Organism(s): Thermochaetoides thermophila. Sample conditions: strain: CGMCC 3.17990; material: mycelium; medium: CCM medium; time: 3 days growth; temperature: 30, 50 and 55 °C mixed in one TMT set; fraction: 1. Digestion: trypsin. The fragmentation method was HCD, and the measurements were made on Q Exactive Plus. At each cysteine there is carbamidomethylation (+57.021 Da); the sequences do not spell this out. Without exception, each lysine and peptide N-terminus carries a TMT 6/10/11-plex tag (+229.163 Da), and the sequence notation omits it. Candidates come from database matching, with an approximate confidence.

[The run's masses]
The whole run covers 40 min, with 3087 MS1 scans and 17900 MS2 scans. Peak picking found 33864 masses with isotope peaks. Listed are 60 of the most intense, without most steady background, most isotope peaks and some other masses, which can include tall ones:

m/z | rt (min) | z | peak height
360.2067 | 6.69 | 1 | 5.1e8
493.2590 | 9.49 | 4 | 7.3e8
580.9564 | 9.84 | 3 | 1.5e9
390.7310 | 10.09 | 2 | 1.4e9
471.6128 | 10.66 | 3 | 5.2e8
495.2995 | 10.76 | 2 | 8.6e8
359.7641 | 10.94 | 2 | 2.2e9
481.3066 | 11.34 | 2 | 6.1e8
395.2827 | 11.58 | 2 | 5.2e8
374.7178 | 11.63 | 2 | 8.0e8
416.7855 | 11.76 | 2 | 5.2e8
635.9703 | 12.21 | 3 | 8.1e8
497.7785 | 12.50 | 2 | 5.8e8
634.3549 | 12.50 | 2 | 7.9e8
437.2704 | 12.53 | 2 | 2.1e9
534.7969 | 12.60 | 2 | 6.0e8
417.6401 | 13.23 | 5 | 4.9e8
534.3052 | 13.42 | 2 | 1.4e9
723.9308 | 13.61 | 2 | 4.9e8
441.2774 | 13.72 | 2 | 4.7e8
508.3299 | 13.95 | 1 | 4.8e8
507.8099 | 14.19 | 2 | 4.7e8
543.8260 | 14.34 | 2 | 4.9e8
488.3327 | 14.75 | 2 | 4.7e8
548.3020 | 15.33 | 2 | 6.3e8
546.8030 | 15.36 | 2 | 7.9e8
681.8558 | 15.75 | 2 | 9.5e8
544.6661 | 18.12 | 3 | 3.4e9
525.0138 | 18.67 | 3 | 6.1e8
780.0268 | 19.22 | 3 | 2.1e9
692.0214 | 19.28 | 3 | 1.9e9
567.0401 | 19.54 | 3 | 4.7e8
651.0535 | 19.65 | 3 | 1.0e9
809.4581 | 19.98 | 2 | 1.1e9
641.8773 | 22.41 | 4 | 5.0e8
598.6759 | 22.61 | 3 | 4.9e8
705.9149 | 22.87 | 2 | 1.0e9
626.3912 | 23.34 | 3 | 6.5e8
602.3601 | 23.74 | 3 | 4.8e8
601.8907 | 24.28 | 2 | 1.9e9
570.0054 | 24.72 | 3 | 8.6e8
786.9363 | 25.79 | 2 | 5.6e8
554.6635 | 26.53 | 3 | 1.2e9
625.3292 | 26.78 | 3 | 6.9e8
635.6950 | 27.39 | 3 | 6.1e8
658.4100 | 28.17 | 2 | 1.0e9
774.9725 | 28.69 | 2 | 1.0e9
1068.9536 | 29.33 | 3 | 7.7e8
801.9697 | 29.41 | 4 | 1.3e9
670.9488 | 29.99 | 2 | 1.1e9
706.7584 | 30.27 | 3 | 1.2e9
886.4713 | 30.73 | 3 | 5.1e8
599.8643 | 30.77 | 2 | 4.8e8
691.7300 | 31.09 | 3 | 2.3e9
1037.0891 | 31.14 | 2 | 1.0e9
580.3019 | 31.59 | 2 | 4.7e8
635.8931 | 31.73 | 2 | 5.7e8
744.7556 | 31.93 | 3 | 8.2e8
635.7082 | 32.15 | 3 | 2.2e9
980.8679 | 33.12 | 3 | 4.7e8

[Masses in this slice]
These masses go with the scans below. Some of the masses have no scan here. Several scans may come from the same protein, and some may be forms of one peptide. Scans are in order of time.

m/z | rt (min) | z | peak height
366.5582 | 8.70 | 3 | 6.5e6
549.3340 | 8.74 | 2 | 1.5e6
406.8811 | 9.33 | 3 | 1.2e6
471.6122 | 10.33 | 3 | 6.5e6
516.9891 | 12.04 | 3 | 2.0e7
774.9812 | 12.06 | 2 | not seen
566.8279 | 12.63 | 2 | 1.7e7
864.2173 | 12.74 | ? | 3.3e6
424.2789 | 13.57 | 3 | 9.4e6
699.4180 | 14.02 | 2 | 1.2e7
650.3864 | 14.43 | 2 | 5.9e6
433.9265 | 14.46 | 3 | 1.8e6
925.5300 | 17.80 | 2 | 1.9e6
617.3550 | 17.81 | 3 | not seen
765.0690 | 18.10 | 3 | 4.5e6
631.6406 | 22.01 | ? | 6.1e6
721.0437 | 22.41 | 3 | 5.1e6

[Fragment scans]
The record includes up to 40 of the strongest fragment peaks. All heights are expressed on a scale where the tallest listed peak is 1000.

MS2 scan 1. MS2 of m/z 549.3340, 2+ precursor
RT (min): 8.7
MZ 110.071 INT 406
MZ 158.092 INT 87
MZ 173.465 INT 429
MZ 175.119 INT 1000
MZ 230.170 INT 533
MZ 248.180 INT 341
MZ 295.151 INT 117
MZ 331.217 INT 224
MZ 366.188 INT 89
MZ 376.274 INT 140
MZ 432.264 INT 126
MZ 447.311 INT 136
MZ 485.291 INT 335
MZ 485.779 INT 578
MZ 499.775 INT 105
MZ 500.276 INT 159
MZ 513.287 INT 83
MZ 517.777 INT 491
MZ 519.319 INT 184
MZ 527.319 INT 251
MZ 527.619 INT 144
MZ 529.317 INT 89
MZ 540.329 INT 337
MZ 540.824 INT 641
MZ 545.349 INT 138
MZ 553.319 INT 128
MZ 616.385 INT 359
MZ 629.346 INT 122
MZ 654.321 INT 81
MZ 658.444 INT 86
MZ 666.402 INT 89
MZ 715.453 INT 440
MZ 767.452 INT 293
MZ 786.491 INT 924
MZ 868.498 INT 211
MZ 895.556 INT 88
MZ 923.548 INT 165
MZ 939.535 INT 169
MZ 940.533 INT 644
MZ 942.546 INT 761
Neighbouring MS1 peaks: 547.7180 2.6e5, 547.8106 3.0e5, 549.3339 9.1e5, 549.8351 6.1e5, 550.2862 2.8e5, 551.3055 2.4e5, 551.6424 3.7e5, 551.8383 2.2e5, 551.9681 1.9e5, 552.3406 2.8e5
Matched peaks: immonium H = 110.071; y(1)-17 = 158.092; y(1) = 175.119; cleaved tag = 230.170; y(2)-17 = 295.151; b(1) = 331.217; y(3)-17 = 366.188; b(2) = 432.264; prec-18^2 = 540.329; prec-17^2 = 540.824; b(3) = 545.349; y(5) = 553.319; b(4) = 616.385; y(6) = 666.402; b(5) = 715.453; y(7) = 767.452; b(6) = 786.491; a(7) = 895.556; b(7) = 923.548
Top candidate: TTIAVAHR - firm
From: Mating factor A secretion protein STE6-like protein (CTHT_0025690, G0S617, Chaetomium thermophilum)

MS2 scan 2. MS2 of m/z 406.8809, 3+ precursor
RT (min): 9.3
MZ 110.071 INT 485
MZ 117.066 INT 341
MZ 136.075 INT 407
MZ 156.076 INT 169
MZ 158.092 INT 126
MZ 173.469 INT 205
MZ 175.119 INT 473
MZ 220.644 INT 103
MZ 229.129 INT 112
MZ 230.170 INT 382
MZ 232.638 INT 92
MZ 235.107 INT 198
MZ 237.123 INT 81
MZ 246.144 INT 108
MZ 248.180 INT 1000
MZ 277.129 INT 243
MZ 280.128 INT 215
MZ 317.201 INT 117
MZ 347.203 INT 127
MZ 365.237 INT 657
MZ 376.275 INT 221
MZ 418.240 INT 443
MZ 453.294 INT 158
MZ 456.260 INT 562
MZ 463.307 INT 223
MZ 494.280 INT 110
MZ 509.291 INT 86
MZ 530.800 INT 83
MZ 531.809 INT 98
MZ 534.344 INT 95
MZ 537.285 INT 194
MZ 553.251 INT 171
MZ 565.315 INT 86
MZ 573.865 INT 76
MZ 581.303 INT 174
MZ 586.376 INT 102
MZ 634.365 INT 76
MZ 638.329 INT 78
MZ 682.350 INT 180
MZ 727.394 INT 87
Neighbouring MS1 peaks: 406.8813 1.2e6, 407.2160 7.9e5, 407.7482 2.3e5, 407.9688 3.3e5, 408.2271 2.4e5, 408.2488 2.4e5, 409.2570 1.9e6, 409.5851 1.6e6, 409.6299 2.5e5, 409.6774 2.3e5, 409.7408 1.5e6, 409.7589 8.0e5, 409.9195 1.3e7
Matched peaks: nothing assigned
Top candidate: no confident match

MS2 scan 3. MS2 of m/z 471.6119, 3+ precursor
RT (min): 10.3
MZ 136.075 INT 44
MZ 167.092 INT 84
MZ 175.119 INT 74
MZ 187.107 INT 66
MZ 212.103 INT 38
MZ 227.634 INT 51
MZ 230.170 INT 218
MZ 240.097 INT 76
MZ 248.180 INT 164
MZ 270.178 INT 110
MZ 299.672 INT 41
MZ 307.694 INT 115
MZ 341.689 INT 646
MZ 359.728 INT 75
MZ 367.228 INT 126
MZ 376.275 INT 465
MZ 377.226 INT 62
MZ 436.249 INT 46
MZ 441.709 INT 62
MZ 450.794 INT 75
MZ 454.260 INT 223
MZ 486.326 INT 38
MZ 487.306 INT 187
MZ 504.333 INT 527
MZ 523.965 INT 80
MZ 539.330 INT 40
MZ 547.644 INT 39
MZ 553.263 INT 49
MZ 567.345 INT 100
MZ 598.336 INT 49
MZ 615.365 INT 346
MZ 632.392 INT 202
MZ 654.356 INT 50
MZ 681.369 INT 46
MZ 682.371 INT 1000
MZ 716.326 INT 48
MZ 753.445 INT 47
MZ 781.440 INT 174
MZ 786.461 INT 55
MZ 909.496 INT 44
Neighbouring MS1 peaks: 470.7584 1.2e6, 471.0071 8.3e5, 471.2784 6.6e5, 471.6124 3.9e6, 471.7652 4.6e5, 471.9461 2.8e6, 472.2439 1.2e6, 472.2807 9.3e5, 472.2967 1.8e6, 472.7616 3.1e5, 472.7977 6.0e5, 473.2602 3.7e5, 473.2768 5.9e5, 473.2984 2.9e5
Matched peaks: b(2)^2 = 227.634; cleaved tag = 230.170; b(4)^2 = 341.689; b(1) = 367.228; y(1) = 376.275; b(2)-18 = 436.249; b(2) = 454.260; y(2)-18 = 486.326; y(2)-17 = 487.306; y(2) = 504.333; b(3) = 567.345; y(3)-17 = 615.365; y(3) = 632.392; b(4) = 682.371; a(5) = 753.445; b(5) = 781.440; b(6) = 909.496
Top candidate: HSLDVQQK - firm
From: Mating factor A secretion protein STE6-like protein (CTHT_0025690, G0S617, Chaetomium thermophilum)

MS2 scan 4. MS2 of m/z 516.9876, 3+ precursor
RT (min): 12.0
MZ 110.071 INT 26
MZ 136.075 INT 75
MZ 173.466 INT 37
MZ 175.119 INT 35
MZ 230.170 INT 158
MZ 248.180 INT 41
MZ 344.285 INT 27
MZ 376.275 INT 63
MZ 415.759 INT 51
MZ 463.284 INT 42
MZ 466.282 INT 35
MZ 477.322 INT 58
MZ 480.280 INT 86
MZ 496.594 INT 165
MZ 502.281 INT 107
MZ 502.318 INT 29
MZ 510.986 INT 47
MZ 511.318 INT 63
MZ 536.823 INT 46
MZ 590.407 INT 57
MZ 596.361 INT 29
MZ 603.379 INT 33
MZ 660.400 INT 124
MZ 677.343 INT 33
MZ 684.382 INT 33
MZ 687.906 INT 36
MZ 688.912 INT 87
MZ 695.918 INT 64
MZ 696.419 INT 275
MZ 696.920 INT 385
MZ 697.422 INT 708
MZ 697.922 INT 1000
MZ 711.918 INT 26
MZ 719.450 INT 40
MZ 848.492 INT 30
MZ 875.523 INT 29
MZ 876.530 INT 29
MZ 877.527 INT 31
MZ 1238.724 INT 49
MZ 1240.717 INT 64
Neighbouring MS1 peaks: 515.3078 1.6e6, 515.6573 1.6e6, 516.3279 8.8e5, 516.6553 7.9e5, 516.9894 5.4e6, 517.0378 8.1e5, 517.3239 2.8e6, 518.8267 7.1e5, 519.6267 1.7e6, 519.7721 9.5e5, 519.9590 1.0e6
Matched peaks: cleaved tag = 230.170; y(1) = 376.275; b(3)^2 = 415.759; y(2) = 477.322; b(4)^2 = 480.280; prec-18^3 = 510.986; prec-17^3 = 511.318; b(5)^2 = 536.823; y(3) = 590.407; y(6)^2 = 603.379; y(4) = 719.450; y(5) = 848.492
Top candidate: NKEELTK - good
From: Dolichyl-diphosphooligosaccharide--protein glycosyltransferase subunit STT3 (CTHT_0009650, G0S0D7, Chaetomium thermophilum)

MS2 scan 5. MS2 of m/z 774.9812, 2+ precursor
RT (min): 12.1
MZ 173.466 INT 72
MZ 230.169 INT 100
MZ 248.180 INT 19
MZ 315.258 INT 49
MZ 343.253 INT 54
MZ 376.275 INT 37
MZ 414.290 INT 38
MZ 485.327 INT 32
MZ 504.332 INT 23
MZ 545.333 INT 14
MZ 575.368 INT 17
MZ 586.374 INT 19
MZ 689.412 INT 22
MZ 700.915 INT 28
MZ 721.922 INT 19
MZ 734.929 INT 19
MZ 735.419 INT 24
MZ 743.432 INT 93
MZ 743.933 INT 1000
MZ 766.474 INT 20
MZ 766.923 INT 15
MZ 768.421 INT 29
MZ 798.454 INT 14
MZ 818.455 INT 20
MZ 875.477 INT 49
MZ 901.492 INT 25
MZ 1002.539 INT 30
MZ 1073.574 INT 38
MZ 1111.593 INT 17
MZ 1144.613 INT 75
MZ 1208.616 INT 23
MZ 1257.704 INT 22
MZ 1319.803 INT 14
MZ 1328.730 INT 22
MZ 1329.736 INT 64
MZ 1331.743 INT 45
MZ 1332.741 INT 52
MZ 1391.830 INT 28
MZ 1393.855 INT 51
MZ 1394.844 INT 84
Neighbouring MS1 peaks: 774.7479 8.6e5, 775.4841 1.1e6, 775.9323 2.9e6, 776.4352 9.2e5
Matched peaks: cleaved tag = 230.169; y(1) = 376.275; prec-17^2 = 766.474
Top candidate: NKEELTK - tentative
From: Dolichyl-diphosphooligosaccharide--protein glycosyltransferase subunit STT3 (CTHT_0009650, G0S0D7, Chaetomium thermophilum), if the peptide is right
Likely interfering peptide: IAATM[+15.9949]ENAQK (2+, m/z 775.93): b(2) = 414.290; b(3) = 485.327; y(2) = 504.332; y(3) = 575.368; b(4) = 586.374; y(4) = 689.412; y(5) = 818.455; y(9) = 1208.616

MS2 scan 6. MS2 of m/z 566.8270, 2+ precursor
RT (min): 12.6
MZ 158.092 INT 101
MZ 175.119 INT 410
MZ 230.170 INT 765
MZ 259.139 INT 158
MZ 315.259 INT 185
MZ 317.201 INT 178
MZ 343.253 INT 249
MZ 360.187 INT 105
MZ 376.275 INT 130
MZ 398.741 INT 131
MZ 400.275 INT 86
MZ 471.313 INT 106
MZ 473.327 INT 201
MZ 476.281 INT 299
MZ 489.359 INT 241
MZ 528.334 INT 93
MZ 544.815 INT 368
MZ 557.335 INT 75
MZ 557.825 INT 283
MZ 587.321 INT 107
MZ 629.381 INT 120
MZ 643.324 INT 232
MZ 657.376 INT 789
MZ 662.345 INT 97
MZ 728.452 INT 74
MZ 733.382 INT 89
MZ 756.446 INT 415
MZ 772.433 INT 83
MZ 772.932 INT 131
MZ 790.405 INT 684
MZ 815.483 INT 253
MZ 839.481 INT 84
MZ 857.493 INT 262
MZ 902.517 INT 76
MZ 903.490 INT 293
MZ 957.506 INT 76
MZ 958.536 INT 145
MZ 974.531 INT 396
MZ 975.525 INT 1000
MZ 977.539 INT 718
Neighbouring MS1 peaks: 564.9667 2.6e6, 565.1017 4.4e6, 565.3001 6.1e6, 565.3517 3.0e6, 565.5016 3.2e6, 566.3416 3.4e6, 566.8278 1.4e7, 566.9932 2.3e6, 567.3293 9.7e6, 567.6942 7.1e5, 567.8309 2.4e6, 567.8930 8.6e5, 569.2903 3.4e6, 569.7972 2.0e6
Matched peaks: y(1)-17 = 158.092; y(1) = 175.119; cleaved tag = 230.170; y(2)-17 = 259.139; a(1) = 315.259; b(1) = 343.253; y(3)-17 = 360.187; b(2) = 400.275; b(3) = 471.313; y(4) = 476.281; b(4) = 528.334; prec-18^2 = 557.825; a(5) = 629.381; b(5) = 657.376; y(6) = 662.345; a(6) = 728.452; y(7) = 733.382; b(6) = 756.446; y(8) = 790.405; b(7)-18 = 839.481; b(7) = 857.493; b(8) = 958.536
Top candidate: LGAGEVTTR - firm
From: Mating factor A secretion protein STE6-like protein (CTHT_0025690, G0S617, Chaetomium thermophilum)

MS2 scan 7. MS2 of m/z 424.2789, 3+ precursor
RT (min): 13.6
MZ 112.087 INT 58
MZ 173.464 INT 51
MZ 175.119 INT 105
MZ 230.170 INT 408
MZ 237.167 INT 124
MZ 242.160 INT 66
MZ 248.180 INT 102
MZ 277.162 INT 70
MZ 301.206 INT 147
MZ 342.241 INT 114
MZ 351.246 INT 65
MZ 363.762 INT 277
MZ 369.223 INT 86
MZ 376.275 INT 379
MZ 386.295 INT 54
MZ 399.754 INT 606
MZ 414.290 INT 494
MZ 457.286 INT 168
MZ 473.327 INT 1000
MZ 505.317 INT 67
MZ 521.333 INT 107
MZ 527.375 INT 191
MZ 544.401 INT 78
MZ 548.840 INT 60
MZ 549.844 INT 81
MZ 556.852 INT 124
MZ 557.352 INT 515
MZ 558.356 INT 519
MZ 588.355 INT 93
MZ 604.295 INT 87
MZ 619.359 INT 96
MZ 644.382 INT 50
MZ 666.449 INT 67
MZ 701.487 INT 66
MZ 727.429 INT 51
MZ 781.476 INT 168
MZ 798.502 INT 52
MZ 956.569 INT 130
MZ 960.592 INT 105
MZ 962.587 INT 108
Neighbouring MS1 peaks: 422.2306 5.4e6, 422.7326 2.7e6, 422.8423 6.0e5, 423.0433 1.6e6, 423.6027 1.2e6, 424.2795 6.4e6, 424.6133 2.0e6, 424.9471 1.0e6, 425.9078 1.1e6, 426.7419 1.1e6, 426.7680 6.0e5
Matched peaks: immonium R-17 = 112.087; cleaved tag = 230.170; y(2)^2 = 237.167; b(1) = 301.206; b(4)^2 = 342.241; y(1) = 376.275; a(2) = 386.295; b(5)^2 = 399.754; b(2) = 414.290; y(2) = 473.327; b(3) = 527.375; y(3) = 588.355; b(4)-17 = 666.449; y(4)-17 = 727.429; b(5)-17 = 781.476; b(5) = 798.502
Top candidate: ALIRDPK - firm
From: Mating factor A secretion protein STE6-like protein (CTHT_0025690, G0S617, Chaetomium thermophilum)

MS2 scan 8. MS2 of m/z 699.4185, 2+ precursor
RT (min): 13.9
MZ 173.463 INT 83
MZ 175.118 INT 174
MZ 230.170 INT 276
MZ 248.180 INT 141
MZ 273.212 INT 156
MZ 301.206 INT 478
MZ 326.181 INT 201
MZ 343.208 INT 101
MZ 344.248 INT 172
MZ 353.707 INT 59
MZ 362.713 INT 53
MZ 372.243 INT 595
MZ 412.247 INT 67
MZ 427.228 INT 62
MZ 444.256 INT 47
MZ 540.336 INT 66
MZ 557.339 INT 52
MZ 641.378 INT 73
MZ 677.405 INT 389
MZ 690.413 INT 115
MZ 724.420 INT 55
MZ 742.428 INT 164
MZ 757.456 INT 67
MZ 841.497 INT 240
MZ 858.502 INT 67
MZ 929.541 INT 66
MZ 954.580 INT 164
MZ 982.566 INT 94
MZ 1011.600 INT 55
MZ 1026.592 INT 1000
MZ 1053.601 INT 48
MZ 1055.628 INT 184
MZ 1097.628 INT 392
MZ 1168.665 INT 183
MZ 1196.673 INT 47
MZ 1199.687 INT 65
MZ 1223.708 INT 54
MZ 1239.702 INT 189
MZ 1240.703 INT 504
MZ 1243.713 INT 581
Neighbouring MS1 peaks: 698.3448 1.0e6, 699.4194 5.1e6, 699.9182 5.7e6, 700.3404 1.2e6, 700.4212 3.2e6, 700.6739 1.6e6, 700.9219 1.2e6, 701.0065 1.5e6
Matched peaks: y(1) = 175.118; cleaved tag = 230.170; a(1) = 273.212; b(1) = 301.206; y(3)-17 = 326.181; y(3) = 343.208; a(2) = 344.248; b(2) = 372.243; y(4)-17 = 427.228; y(4) = 444.256; b(4) = 540.336; y(5) = 557.339; b(5) = 641.378; prec-18^2 = 690.413; b(6)-18 = 724.420; b(6) = 742.428; y(7) = 757.456; b(7) = 841.497; y(8) = 858.502; y(9) = 929.541; b(8) = 954.580; y(10) = 1026.592; b(9) = 1055.628; y(11) = 1097.628; b(11) = 1223.708
Top candidate: AAPATTVITPAR - firm
From: Mitochondrial genome maintenance protein MGM101 (CTHT_0044670, G0S960, Chaetomium thermophilum)

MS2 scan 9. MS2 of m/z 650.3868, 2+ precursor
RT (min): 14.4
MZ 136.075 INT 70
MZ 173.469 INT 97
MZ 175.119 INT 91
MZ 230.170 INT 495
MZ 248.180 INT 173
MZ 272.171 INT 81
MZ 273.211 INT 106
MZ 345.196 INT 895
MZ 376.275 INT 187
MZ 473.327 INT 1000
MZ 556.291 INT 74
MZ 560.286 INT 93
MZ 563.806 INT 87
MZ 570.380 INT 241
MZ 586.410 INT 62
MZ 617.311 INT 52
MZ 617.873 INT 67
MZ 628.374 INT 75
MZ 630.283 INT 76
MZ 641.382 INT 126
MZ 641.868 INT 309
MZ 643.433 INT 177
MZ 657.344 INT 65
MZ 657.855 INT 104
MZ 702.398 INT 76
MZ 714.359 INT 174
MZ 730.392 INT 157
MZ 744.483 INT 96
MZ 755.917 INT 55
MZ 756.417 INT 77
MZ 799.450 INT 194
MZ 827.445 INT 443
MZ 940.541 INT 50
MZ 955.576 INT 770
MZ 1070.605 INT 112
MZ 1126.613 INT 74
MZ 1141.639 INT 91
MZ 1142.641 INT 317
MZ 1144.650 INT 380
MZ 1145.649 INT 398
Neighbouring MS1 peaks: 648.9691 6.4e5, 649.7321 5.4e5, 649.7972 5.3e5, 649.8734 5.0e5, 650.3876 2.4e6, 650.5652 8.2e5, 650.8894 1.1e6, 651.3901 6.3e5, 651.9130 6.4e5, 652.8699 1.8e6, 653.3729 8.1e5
Matched peaks: cleaved tag = 230.170; b(1) = 345.196; y(1) = 376.275; y(2) = 473.327; b(3) = 556.291; y(3) = 586.410; prec-18^2 = 641.382; prec-17^2 = 641.868; y(4) = 643.433; b(4) = 657.344; b(5) = 714.359; y(5) = 744.483; a(6) = 799.450; b(6) = 827.445; y(7) = 955.576
Top candidate: DPNTGLPK - firm
From: Putative actin binding protein (CTHT_0059400, G0SER2, Chaetomium thermophilum)

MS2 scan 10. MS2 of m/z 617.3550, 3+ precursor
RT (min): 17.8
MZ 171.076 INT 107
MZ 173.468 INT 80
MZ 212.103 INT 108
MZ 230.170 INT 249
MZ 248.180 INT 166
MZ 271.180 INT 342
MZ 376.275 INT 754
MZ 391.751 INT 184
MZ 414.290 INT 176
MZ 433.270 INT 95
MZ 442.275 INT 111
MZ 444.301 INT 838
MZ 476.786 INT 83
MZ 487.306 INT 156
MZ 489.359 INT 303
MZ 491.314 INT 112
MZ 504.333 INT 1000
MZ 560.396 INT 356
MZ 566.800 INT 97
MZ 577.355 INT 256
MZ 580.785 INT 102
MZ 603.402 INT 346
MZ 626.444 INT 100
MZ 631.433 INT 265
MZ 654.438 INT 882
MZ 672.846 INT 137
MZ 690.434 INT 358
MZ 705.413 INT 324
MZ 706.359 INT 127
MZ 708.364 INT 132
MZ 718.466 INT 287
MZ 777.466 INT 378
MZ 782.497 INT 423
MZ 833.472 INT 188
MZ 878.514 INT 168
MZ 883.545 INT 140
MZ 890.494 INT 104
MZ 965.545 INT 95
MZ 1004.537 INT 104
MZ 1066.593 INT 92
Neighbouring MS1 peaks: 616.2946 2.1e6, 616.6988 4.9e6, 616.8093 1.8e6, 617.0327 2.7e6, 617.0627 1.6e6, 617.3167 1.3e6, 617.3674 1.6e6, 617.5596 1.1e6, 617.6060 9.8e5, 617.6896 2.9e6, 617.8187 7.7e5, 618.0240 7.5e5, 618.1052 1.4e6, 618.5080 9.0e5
Matched peaks: cleaved tag = 230.170; y(1) = 376.275; b(2) = 414.290; y(2) = 489.359; y(3) = 560.396; b(3) = 577.355; y(4) = 631.433; b(4) = 705.413; y(5) = 718.466; b(5) = 833.472; b(6) = 890.494; b(7) = 1004.537
Top candidate: LAYQQGNQSAALK - firm
From: Acyltransferase 3 domain-containing protein (CTHT_0021810, G0S3M7, Chaetomium thermophilum)
Likely interfering peptide: TIPIQTSTSSVQK (3+, m/z 616.70): b(2) = 444.301; y(2) = 504.333; y(3) = 603.402; b(4) = 654.438; y(4) = 690.434; y(5) = 777.466; b(5) = 782.497; y(6) = 878.514; b(6) = 883.545; y(7) = 965.545; y(8) = 1066.593

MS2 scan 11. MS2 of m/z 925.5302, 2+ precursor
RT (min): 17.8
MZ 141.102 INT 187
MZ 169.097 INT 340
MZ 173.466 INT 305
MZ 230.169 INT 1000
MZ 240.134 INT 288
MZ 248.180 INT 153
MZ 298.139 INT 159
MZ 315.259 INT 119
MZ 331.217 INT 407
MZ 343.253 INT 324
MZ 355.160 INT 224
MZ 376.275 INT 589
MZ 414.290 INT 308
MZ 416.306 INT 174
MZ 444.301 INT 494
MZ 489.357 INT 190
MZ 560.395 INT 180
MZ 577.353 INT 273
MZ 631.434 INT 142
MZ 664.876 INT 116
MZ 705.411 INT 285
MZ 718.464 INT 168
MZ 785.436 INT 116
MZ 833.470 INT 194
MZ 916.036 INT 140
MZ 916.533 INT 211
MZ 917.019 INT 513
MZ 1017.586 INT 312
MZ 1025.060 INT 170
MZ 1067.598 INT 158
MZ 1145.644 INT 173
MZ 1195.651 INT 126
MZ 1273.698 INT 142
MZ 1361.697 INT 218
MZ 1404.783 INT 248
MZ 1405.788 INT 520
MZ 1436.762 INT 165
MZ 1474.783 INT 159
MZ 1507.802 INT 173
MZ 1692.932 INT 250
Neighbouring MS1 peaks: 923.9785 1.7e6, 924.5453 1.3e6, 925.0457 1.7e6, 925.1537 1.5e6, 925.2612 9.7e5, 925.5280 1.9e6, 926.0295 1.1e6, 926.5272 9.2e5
The same neutral mass as scan 10, at another charge and at about the same time. Recurring here: that scan's b(3), b(4), b(5), y(1), y(2), y(3), y(4) and y(5).
Matched peaks: cleaved tag = 230.169; a(1) = 315.259; b(1) = 343.253; y(1) = 376.275; b(2) = 414.290; y(2) = 489.357; y(3) = 560.395; b(3) = 577.353; y(4) = 631.434; b(4) = 705.411; y(5) = 718.464; b(5) = 833.470; prec-17^2 = 917.019; y(8) = 1017.586; y(9) = 1145.644; y(10) = 1273.698; b(11) = 1361.697; y(11) = 1436.762; b(12) = 1474.783; y(12) = 1507.802
Top candidate: LAYQQGNQSAALK - firm
From: Acyltransferase 3 domain-containing protein (CTHT_0021810, G0S3M7, Chaetomium thermophilum)

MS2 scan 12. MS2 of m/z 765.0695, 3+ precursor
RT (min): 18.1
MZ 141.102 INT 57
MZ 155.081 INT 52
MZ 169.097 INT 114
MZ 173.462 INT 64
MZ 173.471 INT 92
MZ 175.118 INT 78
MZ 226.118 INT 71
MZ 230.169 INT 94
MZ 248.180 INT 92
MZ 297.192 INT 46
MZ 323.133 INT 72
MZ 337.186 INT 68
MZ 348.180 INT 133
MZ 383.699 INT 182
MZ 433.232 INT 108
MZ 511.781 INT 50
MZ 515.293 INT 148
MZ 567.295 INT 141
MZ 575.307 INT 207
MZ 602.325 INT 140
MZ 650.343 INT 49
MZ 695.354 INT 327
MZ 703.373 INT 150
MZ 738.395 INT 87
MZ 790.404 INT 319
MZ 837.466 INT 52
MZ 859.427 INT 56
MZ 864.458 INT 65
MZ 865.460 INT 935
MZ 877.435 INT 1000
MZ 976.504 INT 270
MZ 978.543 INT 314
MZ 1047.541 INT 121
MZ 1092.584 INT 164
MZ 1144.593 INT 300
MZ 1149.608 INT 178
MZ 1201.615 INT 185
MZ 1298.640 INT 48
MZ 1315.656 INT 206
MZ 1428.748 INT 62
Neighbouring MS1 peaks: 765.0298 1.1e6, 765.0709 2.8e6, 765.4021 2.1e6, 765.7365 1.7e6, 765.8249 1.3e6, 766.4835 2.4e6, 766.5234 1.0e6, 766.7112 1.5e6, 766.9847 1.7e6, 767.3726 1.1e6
Matched peaks: int PA-28 = 141.102; int GP = 155.081; int PA = 169.097; y(1) = 175.118; int GPA = 226.118; cleaved tag = 230.169; y(5) = 515.293; b(3) = 567.295; y(6) = 602.325; b(4) = 695.354; y(7) = 703.373; y(8) = 790.404; a(6) = 837.466; y(9)-18 = 859.427; b(6) = 865.460; y(9) = 877.435; y(10) = 976.504; b(7) = 978.543; y(11) = 1047.541; b(8) = 1092.584; y(12) = 1144.593; b(9) = 1149.608; y(13) = 1201.615; y(14)-17 = 1298.640; y(14) = 1315.656; y(15) = 1428.748
Top candidate: SSYQAVINGPAVSSTSPTAAR - firm
From: Putative actin binding protein (CTHT_0059400, G0SER2, Chaetomium thermophilum)

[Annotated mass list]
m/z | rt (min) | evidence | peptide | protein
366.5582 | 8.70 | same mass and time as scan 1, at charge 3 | TTIAVAHR | Mating factor A secretion protein STE6-like protein (G0S617)
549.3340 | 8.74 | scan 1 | TTIAVAHR | Mating factor A secretion protein STE6-like protein (G0S617)
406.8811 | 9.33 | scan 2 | unknown | -
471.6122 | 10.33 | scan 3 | HSLDVQQK | Mating factor A secretion protein STE6-like protein (G0S617)
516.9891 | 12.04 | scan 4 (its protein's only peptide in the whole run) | NKEELTK | Dolichyl-diphosphooligosaccharide--protein glycosyltransferase subunit STT3 (G0S0D7) (rests on one peptide)
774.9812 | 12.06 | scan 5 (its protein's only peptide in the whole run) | NKEELTK (uncertain) | Dolichyl-diphosphooligosaccharide--protein glycosyltransferase subunit STT3 (G0S0D7), if the peptide is right (rests on one peptide)
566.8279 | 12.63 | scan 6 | LGAGEVTTR | Mating factor A secretion protein STE6-like protein (G0S617)
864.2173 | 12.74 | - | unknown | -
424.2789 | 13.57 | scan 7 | ALIRDPK | Mating factor A secretion protein STE6-like protein (G0S617)
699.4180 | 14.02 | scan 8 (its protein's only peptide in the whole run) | AAPATTVITPAR | Mitochondrial genome maintenance protein MGM101 (G0S960) (rests on one peptide)
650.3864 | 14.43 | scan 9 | DPNTGLPK | Putative actin binding protein (G0SER2)
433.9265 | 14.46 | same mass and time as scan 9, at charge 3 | DPNTGLPK | Putative actin binding protein (G0SER2)
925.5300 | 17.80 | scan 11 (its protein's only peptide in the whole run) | LAYQQGNQSAALK | Acyltransferase 3 domain-containing protein (G0S3M7) (rests on one peptide)
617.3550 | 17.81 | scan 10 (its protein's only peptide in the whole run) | LAYQQGNQSAALK | Acyltransferase 3 domain-containing protein (G0S3M7) (rests on one peptide)
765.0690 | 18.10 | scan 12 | SSYQAVINGPAVSSTSPTAAR | Putative actin binding protein (G0SER2)
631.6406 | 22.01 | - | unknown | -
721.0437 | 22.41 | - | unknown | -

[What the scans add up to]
- Scans 1, 3, 6 and 7: 4 peptides of Mating factor A secretion protein STE6-like protein (CTHT_0025690, G0S617, Chaetomium thermophilum). These scans cover residues 212-220, 995-1002, 1261-1267 and 1298-1305 of its 1351 residues.
- Scans 9 and 12: 2 peptides of Putative actin binding protein (CTHT_0059400, G0SER2, Chaetomium thermophilum). These scans cover residues 15-35 and 90-97 of its 789 residues.